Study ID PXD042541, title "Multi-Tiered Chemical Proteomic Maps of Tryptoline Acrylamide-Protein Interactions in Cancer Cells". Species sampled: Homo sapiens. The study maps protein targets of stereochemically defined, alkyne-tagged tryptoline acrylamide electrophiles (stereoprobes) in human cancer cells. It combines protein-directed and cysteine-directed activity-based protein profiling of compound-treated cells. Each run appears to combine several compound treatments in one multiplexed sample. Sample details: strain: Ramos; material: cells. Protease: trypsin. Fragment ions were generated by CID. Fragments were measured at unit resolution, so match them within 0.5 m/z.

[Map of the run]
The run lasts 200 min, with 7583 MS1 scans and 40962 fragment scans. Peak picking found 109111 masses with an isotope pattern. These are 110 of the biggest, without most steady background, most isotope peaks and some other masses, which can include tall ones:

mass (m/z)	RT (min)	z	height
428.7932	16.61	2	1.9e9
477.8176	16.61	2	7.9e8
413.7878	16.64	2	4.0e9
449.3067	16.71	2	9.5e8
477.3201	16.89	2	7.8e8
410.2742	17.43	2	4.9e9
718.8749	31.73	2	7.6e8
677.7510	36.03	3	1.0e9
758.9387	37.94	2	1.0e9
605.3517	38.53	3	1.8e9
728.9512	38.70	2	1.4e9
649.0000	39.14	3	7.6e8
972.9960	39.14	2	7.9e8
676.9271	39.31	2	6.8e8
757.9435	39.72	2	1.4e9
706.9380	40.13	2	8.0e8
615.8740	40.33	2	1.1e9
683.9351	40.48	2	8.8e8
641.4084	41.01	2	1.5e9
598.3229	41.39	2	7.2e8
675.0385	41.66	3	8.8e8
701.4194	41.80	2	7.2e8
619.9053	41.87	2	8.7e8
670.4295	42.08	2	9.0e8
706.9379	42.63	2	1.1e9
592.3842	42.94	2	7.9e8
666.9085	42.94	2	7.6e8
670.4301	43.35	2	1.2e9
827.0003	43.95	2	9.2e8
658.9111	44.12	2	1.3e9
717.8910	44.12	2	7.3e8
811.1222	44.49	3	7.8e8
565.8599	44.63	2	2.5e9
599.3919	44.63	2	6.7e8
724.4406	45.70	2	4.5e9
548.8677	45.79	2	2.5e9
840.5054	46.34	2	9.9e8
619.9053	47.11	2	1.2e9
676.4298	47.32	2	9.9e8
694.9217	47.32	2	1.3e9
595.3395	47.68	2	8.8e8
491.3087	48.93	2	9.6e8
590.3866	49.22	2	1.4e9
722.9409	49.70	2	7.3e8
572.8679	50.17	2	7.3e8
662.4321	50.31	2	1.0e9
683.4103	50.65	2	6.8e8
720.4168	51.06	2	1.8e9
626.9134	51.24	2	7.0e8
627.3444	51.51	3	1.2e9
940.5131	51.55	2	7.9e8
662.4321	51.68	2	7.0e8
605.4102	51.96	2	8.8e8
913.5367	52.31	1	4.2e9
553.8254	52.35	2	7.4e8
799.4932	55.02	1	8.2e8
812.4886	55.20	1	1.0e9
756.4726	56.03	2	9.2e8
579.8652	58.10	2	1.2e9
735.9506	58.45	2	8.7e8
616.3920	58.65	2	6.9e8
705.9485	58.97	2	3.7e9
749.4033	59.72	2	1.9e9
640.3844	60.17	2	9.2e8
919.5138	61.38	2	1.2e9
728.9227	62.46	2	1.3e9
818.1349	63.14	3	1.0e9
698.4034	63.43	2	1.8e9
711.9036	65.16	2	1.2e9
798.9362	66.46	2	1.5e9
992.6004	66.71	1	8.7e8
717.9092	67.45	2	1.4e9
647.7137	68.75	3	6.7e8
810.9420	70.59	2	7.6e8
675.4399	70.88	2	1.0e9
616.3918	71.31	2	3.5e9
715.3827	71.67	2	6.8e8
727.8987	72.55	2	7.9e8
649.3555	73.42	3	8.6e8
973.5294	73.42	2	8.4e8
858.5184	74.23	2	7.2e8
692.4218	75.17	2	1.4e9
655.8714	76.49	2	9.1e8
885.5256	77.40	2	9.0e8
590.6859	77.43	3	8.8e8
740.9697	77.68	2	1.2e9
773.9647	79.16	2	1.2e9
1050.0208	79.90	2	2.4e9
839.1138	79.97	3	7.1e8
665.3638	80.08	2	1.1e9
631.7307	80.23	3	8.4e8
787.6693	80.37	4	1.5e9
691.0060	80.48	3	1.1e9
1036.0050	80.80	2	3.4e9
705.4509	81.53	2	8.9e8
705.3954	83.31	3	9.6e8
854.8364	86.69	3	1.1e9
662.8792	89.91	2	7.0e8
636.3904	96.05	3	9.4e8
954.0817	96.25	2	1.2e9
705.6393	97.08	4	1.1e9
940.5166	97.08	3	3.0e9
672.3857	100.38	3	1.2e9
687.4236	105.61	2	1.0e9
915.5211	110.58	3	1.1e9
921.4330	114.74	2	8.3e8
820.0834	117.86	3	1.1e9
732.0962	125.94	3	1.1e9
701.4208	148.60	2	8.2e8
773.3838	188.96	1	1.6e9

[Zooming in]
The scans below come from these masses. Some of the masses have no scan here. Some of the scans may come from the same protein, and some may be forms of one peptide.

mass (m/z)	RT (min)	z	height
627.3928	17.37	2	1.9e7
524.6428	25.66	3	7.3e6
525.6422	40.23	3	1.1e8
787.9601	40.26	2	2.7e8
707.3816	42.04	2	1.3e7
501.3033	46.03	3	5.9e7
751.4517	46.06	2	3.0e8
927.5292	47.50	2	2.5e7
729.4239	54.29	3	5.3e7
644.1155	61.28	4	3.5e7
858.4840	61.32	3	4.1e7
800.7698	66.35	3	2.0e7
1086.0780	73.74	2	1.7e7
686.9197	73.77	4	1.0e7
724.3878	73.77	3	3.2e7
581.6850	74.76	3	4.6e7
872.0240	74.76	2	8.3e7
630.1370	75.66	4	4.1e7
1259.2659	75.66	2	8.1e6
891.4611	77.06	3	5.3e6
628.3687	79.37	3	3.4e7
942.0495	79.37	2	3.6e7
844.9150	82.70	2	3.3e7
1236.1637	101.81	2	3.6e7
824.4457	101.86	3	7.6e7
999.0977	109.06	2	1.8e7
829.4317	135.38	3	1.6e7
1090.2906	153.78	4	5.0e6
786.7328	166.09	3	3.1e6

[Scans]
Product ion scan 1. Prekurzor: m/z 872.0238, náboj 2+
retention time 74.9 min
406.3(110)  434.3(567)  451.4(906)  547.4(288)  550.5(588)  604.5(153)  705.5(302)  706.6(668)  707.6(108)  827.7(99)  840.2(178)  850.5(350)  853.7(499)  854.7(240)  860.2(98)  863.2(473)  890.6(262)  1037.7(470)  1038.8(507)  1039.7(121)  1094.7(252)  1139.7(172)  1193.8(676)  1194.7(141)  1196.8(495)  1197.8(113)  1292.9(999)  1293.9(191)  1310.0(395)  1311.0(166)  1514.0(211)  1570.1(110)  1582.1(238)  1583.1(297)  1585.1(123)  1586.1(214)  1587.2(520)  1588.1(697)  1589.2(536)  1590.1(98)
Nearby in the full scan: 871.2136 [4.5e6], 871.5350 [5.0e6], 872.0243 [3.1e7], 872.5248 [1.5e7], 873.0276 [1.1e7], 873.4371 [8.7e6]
ID: (tmtpro)-ELGTGQFGVVK(tmtpro)
Confidence in the match: very strong
Peaks accounted for: 406.3: a1 | 434.3: b1 | 451.4: y1 | 547.4: b2 | 550.5: y2 | 604.5: b3 | 705.5: b4 | 706.6: y4 | 707.6: y4 isotope | 853.7: y5 | 854.7: y5 isotope | 863.2: precursor-H2O 2+ | 890.6: b6 | 1037.7: b7 | 1038.8: y7 | 1039.7: y7 isotope | 1094.7: b8 | 1139.7: y8 | 1193.8: b9 | 1194.7: b9 isotope | 1196.8: y9 | 1197.8: y9 isotope | 1292.9: b10 | 1293.9: b10 isotope | 1310.0: y10 | 1311.0: y10 isotope

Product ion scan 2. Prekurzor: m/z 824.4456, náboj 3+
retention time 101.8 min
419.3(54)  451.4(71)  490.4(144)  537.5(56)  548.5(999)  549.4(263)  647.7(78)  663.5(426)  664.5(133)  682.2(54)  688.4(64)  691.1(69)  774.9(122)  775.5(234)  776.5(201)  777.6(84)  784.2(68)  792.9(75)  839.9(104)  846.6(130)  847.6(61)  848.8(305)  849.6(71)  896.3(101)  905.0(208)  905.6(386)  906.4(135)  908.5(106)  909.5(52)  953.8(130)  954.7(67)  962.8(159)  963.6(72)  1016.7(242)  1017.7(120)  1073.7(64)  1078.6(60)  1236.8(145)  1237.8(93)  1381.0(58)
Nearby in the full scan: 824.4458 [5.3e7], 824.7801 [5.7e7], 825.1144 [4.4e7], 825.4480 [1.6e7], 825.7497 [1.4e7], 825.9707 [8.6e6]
ID: (tmtpro)-NAPSTAGLGYGSWEIDPK(tmtpro)
Confidence in the match: very strong
Peaks accounted for: 419.3: b1 | 451.4: y1 | 490.4: b2 | 537.5: b9 2+ | 548.5: y2 | 549.4: y2 isotope | 647.7: b11 2+ | 663.5: y3 | 664.5: y3 isotope | 682.2: b12-H2O 2+ | 774.9: b13-H2O 2+ | 775.5: b5 | 776.5: y4 | 777.6: y4 isotope | 784.2: b13 2+ | 846.6: b6 | 847.6: b6 isotope | 848.8: b14 2+ or y13 2+ | 896.3: b15-H2O 2+ | 905.0: b15 2+ | 905.6: y5 | 953.8: b16-H2O 2+ | 962.8: b16 2+ | 1016.7: b8 | 1017.7: b8 isotope | 1236.8: b10 | 1237.8: b10 isotope

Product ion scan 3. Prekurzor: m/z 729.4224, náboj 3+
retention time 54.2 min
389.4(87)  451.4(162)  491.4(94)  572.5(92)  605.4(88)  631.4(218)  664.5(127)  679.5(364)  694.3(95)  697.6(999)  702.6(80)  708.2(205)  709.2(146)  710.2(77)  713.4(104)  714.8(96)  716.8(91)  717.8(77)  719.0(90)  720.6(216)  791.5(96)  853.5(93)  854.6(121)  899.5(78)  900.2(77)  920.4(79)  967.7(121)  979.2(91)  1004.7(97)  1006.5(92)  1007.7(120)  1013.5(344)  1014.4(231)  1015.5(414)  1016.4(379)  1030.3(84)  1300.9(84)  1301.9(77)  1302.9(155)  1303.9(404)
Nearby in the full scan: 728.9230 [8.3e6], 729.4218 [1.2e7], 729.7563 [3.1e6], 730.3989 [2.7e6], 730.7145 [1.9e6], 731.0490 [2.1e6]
ID: (tmtpro)-K(tmtpro)YNEALQINDTIR
Confidence in the match: strong
Peaks accounted for: 389.4: y3 | 572.5: b4 2+ | 664.5: b6 2+ | 713.4: y6-H2O | 899.5: b10 2+ | 1006.5: b12 2+

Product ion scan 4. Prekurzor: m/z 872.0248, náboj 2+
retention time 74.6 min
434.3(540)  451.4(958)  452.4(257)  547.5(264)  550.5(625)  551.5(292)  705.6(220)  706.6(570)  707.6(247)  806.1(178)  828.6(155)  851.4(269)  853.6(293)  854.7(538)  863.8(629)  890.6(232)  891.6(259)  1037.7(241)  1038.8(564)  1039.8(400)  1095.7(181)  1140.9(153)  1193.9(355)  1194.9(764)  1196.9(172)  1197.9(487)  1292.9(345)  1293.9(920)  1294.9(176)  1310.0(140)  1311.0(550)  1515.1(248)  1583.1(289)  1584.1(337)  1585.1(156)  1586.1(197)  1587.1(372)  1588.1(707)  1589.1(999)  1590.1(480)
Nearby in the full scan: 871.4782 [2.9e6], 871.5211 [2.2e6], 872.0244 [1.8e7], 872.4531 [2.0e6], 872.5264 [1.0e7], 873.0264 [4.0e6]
Same precursor as scan 1 and at about the same time. Shared peaks include that scan's b10, y1, y2, y4, y5, y7, y9 and y10.
ID: (tmtpro)-ELGTGQFGVVK(tmtpro)
Confidence in the match: very strong
Peaks accounted for: 434.3: b1 | 451.4: y1 | 452.4: y1 isotope | 547.5: b2 | 550.5: y2 | 551.5: y2 isotope | 705.6: b4 | 706.6: y4 | 707.6: y4 isotope | 853.6: y5 | 890.6: b6 | 1037.7: b7 | 1038.8: y7 | 1039.8: y7 isotope | 1193.9: b9 | 1196.9: y9 | 1292.9: b10 | 1310.0: y10

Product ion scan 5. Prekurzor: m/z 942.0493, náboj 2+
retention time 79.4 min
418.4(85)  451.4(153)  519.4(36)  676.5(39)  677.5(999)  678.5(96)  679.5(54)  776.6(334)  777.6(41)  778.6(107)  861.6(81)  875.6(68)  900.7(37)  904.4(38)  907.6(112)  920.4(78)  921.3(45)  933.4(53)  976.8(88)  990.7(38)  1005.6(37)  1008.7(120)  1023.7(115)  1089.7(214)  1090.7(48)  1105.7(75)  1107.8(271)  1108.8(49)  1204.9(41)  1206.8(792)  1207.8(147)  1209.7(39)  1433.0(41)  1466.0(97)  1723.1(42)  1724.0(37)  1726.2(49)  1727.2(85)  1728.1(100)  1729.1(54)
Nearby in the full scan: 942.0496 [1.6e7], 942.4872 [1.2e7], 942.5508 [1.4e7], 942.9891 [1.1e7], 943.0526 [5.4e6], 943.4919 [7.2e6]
ID: (tmtpro)-ITC(cam)VETVVPEK(tmtpro)
Confidence in the match: very strong
Peaks accounted for: 418.4: b1 | 451.4: y1 | 519.4: b2 | 677.5: y3 | 678.5: y3 isotope | 679.5: b3 | 776.6: y4 | 777.6: y4 isotope | 778.6: b4 | 875.6: y5 | 907.6: b5 | 933.4: precursor-H2O 2+ | 976.8: y6 | 990.7: b6-H2O | 1008.7: b6 | 1089.7: b7-H2O | 1105.7: y7 | 1107.8: b7 | 1108.8: b7 isotope | 1204.9: y8 | 1206.8: b8 | 1207.8: b8 isotope | 1433.0: b10 | 1466.0: y10

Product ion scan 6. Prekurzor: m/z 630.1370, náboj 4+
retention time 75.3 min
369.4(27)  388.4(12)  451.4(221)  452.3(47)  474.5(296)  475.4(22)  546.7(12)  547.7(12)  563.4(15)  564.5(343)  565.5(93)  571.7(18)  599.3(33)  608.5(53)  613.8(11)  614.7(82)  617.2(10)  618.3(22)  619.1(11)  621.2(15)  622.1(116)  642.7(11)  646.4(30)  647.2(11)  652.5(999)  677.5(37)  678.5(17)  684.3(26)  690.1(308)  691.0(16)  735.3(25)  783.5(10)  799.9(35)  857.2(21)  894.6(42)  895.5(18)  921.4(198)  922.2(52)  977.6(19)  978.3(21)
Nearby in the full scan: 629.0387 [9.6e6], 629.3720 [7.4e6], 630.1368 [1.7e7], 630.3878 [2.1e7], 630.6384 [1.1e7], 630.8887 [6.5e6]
ID: (tmtpro)-K(tmtpro)PLPPTPEEDQILK(tmtpro)
Confidence in the match: very strong
Peaks accounted for: 369.4: b1 2+ | 451.4: y1 | 452.3: y1 isotope | 474.5: b3 2+ | 564.5: y2 | 565.5: y2 isotope | 622.1: b6 2+ | 677.5: y3 | 678.5: y3 isotope | 735.3: b8 2+ | 857.2: b10 2+ | 921.4: b11 2+

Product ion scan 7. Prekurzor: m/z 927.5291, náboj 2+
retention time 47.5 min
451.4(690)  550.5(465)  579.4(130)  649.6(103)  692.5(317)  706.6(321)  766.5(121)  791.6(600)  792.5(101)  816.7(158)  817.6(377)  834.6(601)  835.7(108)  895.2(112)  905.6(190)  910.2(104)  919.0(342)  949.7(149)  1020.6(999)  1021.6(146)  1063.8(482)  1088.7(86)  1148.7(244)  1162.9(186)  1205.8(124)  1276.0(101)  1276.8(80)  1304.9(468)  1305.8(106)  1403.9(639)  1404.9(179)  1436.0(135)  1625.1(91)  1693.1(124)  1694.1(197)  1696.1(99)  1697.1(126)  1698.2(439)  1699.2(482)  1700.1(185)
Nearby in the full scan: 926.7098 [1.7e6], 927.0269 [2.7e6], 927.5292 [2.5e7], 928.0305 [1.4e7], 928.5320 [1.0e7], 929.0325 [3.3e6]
ID: (tmtpro)-NC(cam)LVNDQGVVK(tmtpro)
Confidence in the match: very strong
Peaks accounted for: 451.4: y1 | 550.5: y2 | 579.4: b2 | 649.6: y3 | 692.5: b3 | 706.6: y4 | 791.6: b4 | 792.5: b4 isotope | 816.7: y5-H2O | 817.6: y5-NH3 | 834.6: y5 | 835.7: y5 isotope | 905.6: b5 | 919.0: precursor-H2O 2+ | 949.7: y6 | 1020.6: b6 | 1021.6: b6 isotope | 1063.8: y7 | 1148.7: b7 | 1162.9: y8 | 1205.8: b8 | 1276.0: y9 | 1276.8: y9 isotope | 1304.9: b9 | 1305.8: b9 isotope | 1403.9: b10 | 1404.9: b10 isotope | 1436.0: y10

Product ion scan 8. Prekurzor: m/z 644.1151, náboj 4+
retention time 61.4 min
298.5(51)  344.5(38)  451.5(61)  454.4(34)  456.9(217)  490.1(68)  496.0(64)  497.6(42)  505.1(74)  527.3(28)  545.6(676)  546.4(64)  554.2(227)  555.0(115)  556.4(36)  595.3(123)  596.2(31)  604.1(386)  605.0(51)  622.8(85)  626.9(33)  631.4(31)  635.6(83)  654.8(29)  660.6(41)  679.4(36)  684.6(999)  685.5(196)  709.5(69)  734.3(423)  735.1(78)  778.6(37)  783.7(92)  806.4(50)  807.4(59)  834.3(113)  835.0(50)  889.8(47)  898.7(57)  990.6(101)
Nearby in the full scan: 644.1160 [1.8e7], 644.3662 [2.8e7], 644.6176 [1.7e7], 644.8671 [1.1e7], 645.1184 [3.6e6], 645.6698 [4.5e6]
ID: (tmtpro)-ITC(cam)VETVVPEK(tmtpro)NPPPER
Confidence in the match: very strong
Peaks accounted for: 456.9: y9 3+ | 554.2: b7 2+ | 595.3: y5 | 596.2: y5 isotope | 604.1: b8 2+ | 635.6: y8 2+ | 679.4: b3 | 684.6: y9 2+ | 709.5: y6 | 734.3: y10 2+ | 778.6: b4 | 783.7: y11 2+ | 834.3: y12 2+ | 898.7: y13 2+

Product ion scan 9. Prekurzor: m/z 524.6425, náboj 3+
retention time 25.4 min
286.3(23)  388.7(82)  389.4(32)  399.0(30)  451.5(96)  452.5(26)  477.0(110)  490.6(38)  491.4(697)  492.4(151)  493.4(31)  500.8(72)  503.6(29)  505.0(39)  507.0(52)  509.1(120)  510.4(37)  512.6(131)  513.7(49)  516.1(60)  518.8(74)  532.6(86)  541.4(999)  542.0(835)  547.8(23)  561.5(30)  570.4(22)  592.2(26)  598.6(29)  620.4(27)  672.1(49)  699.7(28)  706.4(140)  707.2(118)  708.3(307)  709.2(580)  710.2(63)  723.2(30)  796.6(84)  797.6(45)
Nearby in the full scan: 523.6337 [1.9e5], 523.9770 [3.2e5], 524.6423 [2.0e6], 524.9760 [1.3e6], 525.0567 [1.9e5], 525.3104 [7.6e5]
ID: (tmtpro)-ADERPTFK(tmtpro)
Confidence in the match: very strong
Peaks accounted for: 388.7: b4 2+ | 399.0: y4 2+ | 451.5: y1 | 452.5: y1 isotope | 477.0: y5 2+ | 491.4: b2 | 492.4: b2 isotope | 532.6: y6-H2O 2+ | 541.4: y6 2+ | 561.5: b7 2+ | 598.6: y2 | 620.4: b3 | 796.6: y4 | 797.6: y4 isotope

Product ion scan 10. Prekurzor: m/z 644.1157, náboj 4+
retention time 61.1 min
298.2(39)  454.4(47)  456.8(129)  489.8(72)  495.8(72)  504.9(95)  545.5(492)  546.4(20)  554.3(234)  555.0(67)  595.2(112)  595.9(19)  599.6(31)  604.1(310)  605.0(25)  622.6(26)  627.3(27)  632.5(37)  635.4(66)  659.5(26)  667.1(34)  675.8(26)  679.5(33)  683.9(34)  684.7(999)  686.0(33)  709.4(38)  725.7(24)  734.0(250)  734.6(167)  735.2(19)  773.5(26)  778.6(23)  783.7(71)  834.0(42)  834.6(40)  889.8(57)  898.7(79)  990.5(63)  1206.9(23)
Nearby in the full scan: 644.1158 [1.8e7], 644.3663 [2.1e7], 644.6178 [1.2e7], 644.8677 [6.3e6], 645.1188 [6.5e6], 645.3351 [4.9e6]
Same precursor as scan 8 and at about the same time. Recurring here: scan 8's y5, y6, y9 2+, y9 3+, y10 2+, y11 2+, y12 2+ and y13 2+.
ID: (tmtpro)-ITC(cam)VETVVPEK(tmtpro)NPPPER
Confidence in the match: very strong
Peaks accounted for: 298.2: y5 2+ | 456.8: y9 3+ | 504.9: b6 2+ | 554.3: b7 2+ | 595.2: y5 | 604.1: b8 2+ | 679.5: b3 | 684.7: y9 2+ | 709.4: y6 | 734.0: y10 2+ | 778.6: b4 | 783.7: y11 2+ | 834.0: y12 2+ | 898.7: y13 2+ | 1206.9: b8

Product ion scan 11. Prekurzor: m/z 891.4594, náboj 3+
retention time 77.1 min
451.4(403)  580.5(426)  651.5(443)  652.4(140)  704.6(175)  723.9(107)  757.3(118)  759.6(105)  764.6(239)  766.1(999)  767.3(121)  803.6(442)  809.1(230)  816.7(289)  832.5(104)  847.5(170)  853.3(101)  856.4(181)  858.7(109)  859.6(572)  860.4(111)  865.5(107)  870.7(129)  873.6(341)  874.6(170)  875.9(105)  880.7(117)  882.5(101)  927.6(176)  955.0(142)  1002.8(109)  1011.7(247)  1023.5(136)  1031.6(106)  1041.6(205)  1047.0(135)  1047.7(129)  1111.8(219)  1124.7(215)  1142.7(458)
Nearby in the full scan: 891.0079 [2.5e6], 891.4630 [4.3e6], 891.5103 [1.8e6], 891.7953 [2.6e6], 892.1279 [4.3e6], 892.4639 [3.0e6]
ID: (tmtpro)-HYVVC(triox)STPQSQYYLAEK(tmtpro)
Confidence in the match: strong
Peaks accounted for: 451.4: y1 | 580.5: y2 | 651.5: y3 | 652.4: y3 isotope | 704.6: b3 | 764.6: y4 | 766.1: y10 2+ | 803.6: b4 | 816.7: y11 2+ | 873.6: b12 2+ | 927.6: y5 | 955.0: b13 2+ | 1002.8: b14-H2O 2+ | 1011.7: b14 2+ | 1041.6: b6 | 1047.0: b15 2+ | 1111.8: b16 2+ | 1124.7: b7-H2O | 1142.7: b7

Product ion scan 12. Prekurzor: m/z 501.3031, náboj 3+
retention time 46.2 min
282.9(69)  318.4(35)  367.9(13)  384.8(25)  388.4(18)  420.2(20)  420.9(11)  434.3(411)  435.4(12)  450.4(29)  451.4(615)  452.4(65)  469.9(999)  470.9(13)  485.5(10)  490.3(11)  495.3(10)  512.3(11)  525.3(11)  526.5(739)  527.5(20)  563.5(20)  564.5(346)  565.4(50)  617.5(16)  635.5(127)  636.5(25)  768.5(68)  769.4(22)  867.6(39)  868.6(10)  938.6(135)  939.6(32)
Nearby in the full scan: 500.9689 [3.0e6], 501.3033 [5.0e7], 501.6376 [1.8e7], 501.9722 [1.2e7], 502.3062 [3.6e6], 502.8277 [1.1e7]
ID: (tmtpro)-GQYDVAIK(tmtpro)
Confidence in the match: very strong
Peaks accounted for: 282.9: y2 2+ | 318.4: y3 2+ | 384.8: b4 2+ | 434.3: b5 2+ | 451.4: y1 | 452.4: y1 isotope | 469.9: b6 2+ | 490.3: b2 | 526.5: b7 2+ | 564.5: y2 | 565.4: y2 isotope | 635.5: y3 or b3-H2O | 768.5: b4 | 769.4: b4 isotope | 867.6: b5 | 868.6: b5 isotope | 938.6: b6 | 939.6: b6 isotope

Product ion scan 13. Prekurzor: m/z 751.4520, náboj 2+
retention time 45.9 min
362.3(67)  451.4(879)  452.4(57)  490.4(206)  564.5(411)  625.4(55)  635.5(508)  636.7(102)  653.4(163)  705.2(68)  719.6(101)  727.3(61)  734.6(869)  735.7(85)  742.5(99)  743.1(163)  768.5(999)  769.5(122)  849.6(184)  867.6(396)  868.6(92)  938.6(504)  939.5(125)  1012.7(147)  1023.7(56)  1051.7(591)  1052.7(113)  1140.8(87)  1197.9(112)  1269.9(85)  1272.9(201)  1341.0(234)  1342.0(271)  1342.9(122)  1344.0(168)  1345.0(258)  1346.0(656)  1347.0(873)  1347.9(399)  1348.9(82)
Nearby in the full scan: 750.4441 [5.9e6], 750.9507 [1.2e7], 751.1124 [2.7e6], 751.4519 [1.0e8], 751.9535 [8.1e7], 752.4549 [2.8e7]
The same neutral mass as scan 12, at another charge and at about the same time. Recurring here: that scan's b2, b4, b5, b6, y1 and y2.
ID: (tmtpro)-GQYDVAIK(tmtpro)
Confidence in the match: very strong
Peaks accounted for: 362.3: b1 | 451.4: y1 | 452.4: y1 isotope | 490.4: b2 | 564.5: y2 | 625.4: a3 | 635.5: y3 | 636.7: y3 isotope | 653.4: b3 | 734.6: y4 | 735.7: y4 isotope | 742.5: precursor-H2O 2+ | 768.5: b4 | 769.5: b4 isotope | 849.6: y5 | 867.6: b5 | 868.6: b5 isotope | 938.6: b6 | 939.5: b6 isotope | 1012.7: y6 | 1023.7: a7 | 1051.7: b7 | 1052.7: b7 isotope | 1140.8: y7

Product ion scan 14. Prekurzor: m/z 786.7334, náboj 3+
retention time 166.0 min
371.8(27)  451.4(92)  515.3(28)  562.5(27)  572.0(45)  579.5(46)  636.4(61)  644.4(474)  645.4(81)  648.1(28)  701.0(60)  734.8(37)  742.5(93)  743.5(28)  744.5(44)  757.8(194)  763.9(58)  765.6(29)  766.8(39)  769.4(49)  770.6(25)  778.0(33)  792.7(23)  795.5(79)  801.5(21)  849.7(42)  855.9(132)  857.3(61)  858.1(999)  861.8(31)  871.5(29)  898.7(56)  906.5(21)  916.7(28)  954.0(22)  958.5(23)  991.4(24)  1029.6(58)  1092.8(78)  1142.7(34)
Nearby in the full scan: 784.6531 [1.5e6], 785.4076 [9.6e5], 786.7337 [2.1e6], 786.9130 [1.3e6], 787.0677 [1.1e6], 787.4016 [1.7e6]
ID: (tmtpro)-GDEYFILEESNLPWWR
Confidence in the match: very strong
Peaks accounted for: 636.4: b8 2+ | 644.4: y4 | 645.4: y4 isotope | 701.0: b9 2+ | 744.5: b10 2+ | 769.4: b4 | 770.6: b4 isotope | 795.5: y12 2+ | 801.5: b11 2+ | 858.1: b12 2+ | 871.5: y6 | 906.5: b13 2+ | 958.5: y7 | 1029.6: b6 | 1142.7: b7

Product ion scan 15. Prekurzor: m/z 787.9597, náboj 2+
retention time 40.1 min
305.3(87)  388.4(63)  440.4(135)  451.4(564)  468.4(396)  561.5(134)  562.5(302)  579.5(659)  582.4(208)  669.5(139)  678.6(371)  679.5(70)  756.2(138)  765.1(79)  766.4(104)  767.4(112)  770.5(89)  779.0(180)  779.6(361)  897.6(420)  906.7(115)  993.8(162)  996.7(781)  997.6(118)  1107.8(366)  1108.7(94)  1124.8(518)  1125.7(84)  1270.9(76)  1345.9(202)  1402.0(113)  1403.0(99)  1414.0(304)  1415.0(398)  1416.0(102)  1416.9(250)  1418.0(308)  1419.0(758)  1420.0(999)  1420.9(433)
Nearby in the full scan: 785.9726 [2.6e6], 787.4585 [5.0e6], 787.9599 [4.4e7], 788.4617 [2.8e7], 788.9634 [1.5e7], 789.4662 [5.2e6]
ID: (tmtpro)-YNSDLVQK(tmtpro)
Confidence in the match: very strong
Peaks accounted for: 440.4: a1 | 451.4: y1 | 468.4: b1 | 561.5: y2-H2O | 562.5: y2-NH3 | 579.5: y2 | 582.4: b2 | 669.5: b3 | 678.6: y3 | 679.5: y3 isotope | 766.4: b4-H2O | 767.4: b4-NH3 | 779.0: precursor-H2O 2+ | 897.6: b5 | 906.7: y5 | 993.8: y6 | 996.7: b6 | 997.6: b6 isotope | 1107.8: y7 | 1108.7: y7 isotope | 1124.8: b7 | 1125.7: b7 isotope

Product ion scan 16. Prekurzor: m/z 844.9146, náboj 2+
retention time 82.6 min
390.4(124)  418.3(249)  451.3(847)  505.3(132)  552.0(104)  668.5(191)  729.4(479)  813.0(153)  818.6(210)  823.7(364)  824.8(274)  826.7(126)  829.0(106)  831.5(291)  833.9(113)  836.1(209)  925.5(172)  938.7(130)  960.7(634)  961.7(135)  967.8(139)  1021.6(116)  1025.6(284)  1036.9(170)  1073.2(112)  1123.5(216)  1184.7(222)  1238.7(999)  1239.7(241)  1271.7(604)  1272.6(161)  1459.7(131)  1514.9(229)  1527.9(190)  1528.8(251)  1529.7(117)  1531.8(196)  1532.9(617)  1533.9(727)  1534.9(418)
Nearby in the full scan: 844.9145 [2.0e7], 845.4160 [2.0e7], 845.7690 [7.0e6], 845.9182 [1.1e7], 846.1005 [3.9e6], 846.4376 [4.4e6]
ID: (tmtpro)-LSYYEYDFER
Confidence in the match: very strong
Peaks accounted for: 390.4: a1 | 418.3: b1 | 451.3: y3 | 505.3: b2 | 668.5: b3 | 729.4: y5 | 831.5: b4 | 836.1: precursor-H2O 2+ | 960.7: b5 | 961.7: b5 isotope | 1021.6: y7 | 1123.5: b6 | 1184.7: y8 | 1238.7: b7 | 1239.7: b7 isotope | 1271.7: y9 | 1272.6: y9 isotope | 1514.9: b9

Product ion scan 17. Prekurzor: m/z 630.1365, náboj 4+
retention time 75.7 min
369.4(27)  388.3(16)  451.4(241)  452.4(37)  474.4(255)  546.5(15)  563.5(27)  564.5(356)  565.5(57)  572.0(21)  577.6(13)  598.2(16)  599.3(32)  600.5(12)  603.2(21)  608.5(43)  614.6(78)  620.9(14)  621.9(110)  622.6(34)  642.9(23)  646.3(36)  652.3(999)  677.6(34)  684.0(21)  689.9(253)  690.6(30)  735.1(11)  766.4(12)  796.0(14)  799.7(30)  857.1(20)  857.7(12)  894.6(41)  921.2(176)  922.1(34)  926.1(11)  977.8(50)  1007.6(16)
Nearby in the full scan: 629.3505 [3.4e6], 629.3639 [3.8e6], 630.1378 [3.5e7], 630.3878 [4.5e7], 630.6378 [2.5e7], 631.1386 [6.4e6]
Same precursor as scan 6 and at about the same time. The peaks in common include scan 6's b1 2+, b3 2+, b6 2+, b10 2+, b11 2+, y1, y2 and y3.
ID: (tmtpro)-K(tmtpro)PLPPTPEEDQILK(tmtpro)
Confidence in the match: very strong
Peaks accounted for: 369.4: b1 2+ | 451.4: y1 | 452.4: y1 isotope | 474.4: b3 2+ | 564.5: y2 | 565.5: y2 isotope | 621.9: b6 2+ | 677.6: y3 | 799.7: b9 2+ | 857.1: b10 2+ | 921.2: b11 2+ | 977.8: b12 2+

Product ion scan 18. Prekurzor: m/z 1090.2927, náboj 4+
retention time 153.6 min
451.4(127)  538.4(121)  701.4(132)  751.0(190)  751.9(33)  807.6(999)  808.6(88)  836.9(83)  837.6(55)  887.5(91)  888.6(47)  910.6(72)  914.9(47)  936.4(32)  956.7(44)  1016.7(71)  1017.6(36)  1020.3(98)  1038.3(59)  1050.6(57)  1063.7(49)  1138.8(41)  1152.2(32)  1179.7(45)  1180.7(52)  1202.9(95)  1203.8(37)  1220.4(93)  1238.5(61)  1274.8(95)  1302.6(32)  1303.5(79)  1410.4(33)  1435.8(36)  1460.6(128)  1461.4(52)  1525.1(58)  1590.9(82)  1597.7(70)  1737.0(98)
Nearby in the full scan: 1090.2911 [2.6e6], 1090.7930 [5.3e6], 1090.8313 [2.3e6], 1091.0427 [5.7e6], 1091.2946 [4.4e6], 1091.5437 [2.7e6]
ID: (tmtpro)-DK(tmtpro)NGQEGYIPSNYVTEAEDSIEMYEWYSK(tmtpro)
Confidence in the match: very strong
Peaks accounted for: 451.4: y1 | 538.4: y2 | 701.4: y3 | 751.0: b8 2+ | 807.6: b9 2+ | 887.5: y4 | 888.6: y4 isotope | 956.7: b12 2+ | 1016.7: y5 | 1017.6: y5 isotope | 1038.3: b13 2+ | 1179.7: y6 | 1202.9: b16 2+ | 1302.6: b18 2+ | 1460.6: b21 2+

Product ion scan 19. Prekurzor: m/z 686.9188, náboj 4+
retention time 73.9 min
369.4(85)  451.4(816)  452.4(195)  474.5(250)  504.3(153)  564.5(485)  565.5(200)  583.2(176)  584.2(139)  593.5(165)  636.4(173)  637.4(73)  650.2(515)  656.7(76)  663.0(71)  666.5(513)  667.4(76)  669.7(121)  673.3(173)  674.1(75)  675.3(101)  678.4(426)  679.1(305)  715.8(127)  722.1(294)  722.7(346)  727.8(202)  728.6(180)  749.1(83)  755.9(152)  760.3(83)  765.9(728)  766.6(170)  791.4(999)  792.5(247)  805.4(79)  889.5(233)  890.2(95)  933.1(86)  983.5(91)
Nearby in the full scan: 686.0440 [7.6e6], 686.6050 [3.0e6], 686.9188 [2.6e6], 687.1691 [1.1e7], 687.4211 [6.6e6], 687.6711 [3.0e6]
ID: (tmtpro)-K(tmtpro)PLPPEPAAAPVSTSELK(tmtpro)
Confidence in the match: very strong
Peaks accounted for: 369.4: b1 2+ | 451.4: y1 | 452.4: y1 isotope | 474.5: b3 2+ | 564.5: y2 | 565.5: y2 isotope | 755.9: b9 2+ | 791.4: b10 2+ | 889.5: b12 2+ | 983.5: b14 2+

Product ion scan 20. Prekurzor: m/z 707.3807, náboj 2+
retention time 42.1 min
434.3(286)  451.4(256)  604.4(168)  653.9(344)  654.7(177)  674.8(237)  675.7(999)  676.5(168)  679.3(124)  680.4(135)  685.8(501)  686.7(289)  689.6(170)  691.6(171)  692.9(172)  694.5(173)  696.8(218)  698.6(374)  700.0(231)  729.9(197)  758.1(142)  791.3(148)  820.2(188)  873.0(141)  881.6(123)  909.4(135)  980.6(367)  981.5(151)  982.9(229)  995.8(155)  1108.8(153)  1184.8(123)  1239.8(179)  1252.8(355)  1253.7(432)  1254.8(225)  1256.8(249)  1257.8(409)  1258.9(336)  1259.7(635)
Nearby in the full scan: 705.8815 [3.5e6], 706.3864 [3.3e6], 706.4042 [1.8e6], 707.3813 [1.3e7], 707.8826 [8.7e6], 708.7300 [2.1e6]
ID: (tmtpro)-EAVYNNIMR
Confidence in the match: strong
Peaks accounted for: 434.3: b1 | 604.4: b3 | 698.6: precursor-H2O 2+ | 881.6: b5 | 909.4: y7 | 980.6: y8 | 981.5: y8 isotope | 1108.8: b7 | 1239.8: b8

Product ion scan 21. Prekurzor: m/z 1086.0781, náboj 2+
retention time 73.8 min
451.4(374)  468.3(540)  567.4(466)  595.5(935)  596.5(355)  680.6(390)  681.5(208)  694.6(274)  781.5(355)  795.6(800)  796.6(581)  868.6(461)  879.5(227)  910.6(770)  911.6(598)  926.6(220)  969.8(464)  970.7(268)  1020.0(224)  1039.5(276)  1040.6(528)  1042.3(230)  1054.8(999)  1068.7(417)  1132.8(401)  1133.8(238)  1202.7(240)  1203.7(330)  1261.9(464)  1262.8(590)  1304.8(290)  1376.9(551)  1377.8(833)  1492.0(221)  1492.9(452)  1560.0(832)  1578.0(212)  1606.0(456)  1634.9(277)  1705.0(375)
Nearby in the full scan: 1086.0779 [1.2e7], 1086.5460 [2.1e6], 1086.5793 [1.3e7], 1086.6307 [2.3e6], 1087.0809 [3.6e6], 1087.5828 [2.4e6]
ID: (tmtpro)-YVLDDEYTSSVGSK(tmtpro)
Confidence in the match: very strong
Peaks accounted for: 451.4: y1 | 468.3: b1 | 567.4: b2 | 595.5: y3 | 596.5: y3 isotope | 680.6: b3 | 681.5: b3 isotope | 694.6: y4 | 781.5: y5 | 795.6: b4 | 868.6: y6 | 910.6: b5 | 969.8: y7 | 970.7: y7 isotope | 1039.5: b6 | 1132.8: y8 | 1133.8: y8 isotope | 1202.7: b7 | 1261.9: y9 | 1376.9: y10 | 1492.0: y11

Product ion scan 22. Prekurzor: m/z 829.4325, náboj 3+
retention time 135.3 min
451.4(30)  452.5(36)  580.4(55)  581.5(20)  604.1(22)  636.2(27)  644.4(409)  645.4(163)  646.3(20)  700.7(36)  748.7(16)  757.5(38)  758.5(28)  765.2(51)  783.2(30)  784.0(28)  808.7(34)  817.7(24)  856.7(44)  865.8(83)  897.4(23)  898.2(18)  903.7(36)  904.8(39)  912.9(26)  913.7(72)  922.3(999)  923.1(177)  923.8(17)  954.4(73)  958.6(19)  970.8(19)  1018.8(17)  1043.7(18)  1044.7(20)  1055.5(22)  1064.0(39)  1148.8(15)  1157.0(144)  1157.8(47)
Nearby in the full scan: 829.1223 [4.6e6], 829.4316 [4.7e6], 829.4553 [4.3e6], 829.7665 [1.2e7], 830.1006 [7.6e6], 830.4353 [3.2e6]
Against scan 14, the neutral mass is about 128.10 Da heavier. Recurring here: that scan's y4 and y7. Shifted by that mass, divided by the ion's charge: scan 14's b4 to 897.4 (b5 here), b6 to 1157.8 (b7 here), b8 2+ to 700.7 (b9 2+ here), b9 2+ to 765.2 (b10 2+ here), b10 2+ to 808.7 (b11 2+ here).
ID: K(tmtpro)GDEYFILEESNLPWWR
Confidence in the match: strong
Not ruled out: (tmtpro)-KGDEYFILEESNLPWWR, very weak
Peaks accounted for under the best match: 636.2: b8 2+ | 644.4: y4 | 645.4: y4 isotope | 700.7: b9 2+ | 757.5: y5 | 765.2: b10 2+ | 808.7: b11 2+ | 865.8: b12 2+ | 897.4: b5 | 922.3: b13 2+ | 958.6: y7 | 1044.7: b6 | 1157.0: b16 2+ | 1157.8: b7

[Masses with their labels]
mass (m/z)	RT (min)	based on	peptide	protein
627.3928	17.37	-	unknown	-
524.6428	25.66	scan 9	(tmtpro)-ADERPTFK(tmtpro)	BTK
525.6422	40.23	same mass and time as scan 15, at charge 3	(tmtpro)-YNSDLVQK(tmtpro)	BTK
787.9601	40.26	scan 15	(tmtpro)-YNSDLVQK(tmtpro)	BTK
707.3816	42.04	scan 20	(tmtpro)-EAVYNNIMR	IFIH1
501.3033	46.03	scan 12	(tmtpro)-GQYDVAIK(tmtpro)	BTK
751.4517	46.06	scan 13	(tmtpro)-GQYDVAIK(tmtpro)	BTK
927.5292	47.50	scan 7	(tmtpro)-NC(cam)LVNDQGVVK(tmtpro)	BTK
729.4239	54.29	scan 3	(tmtpro)-K(tmtpro)YNEALQINDTIR	IFIH1
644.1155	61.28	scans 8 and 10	(tmtpro)-ITC(cam)VETVVPEK(tmtpro)NPPPER	BTK
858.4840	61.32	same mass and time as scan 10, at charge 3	(tmtpro)-ITC(cam)VETVVPEK(tmtpro)NPPPER	BTK
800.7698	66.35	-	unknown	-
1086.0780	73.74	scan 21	(tmtpro)-YVLDDEYTSSVGSK(tmtpro)	BTK
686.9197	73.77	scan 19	(tmtpro)-K(tmtpro)PLPPEPAAAPVSTSELK(tmtpro)	BTK
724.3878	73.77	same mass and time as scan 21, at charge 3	(tmtpro)-YVLDDEYTSSVGSK(tmtpro)	BTK
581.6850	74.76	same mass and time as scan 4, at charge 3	(tmtpro)-ELGTGQFGVVK(tmtpro)	BTK
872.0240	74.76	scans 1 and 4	(tmtpro)-ELGTGQFGVVK(tmtpro)	BTK
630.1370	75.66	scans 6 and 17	(tmtpro)-K(tmtpro)PLPPTPEEDQILK(tmtpro)	BTK
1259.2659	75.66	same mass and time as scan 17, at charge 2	(tmtpro)-K(tmtpro)PLPPTPEEDQILK(tmtpro)	BTK
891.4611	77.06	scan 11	(tmtpro)-HYVVC(triox)STPQSQYYLAEK(tmtpro)	BTK
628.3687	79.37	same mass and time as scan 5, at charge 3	(tmtpro)-ITC(cam)VETVVPEK(tmtpro)	BTK
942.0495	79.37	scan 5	(tmtpro)-ITC(cam)VETVVPEK(tmtpro)	BTK
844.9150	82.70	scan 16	(tmtpro)-LSYYEYDFER	BTK
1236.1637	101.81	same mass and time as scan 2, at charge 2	(tmtpro)-NAPSTAGLGYGSWEIDPK(tmtpro)	BTK
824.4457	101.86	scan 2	(tmtpro)-NAPSTAGLGYGSWEIDPK(tmtpro)	BTK
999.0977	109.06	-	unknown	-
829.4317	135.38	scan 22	K(tmtpro)GDEYFILEESNLPWWR (site uncertain)	BTK
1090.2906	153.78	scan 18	(tmtpro)-DK(tmtpro)NGQEGYIPSNYVTEAEDSIEMYEWYSK(tmtpro)	BTK
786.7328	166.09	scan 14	(tmtpro)-GDEYFILEESNLPWWR	BTK

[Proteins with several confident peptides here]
- Scans 1, 2, 4, 5, 6, 7, 8, 9, 10, 11, 12, 13, 14, 15, 16, 17, 18, 19, 21 and 22: 16 peptides of Tyrosine-protein kinase BTK (BTK, Q06187). These scans cover residues 37-46, 61-77, 134-141, 186-217, 237-253, 256-284, 333-349, 383-400, 407-417, 423-430, 526-536, 545-558 and 638-645 of its 659 residues.
- Scans 3 and 20: 2 peptides of Interferon-induced helicase C domain-containing protein 1 (IFIH1, Q9BYX4). These scans cover residues 451-459 and 606-618 of its 1025 residues.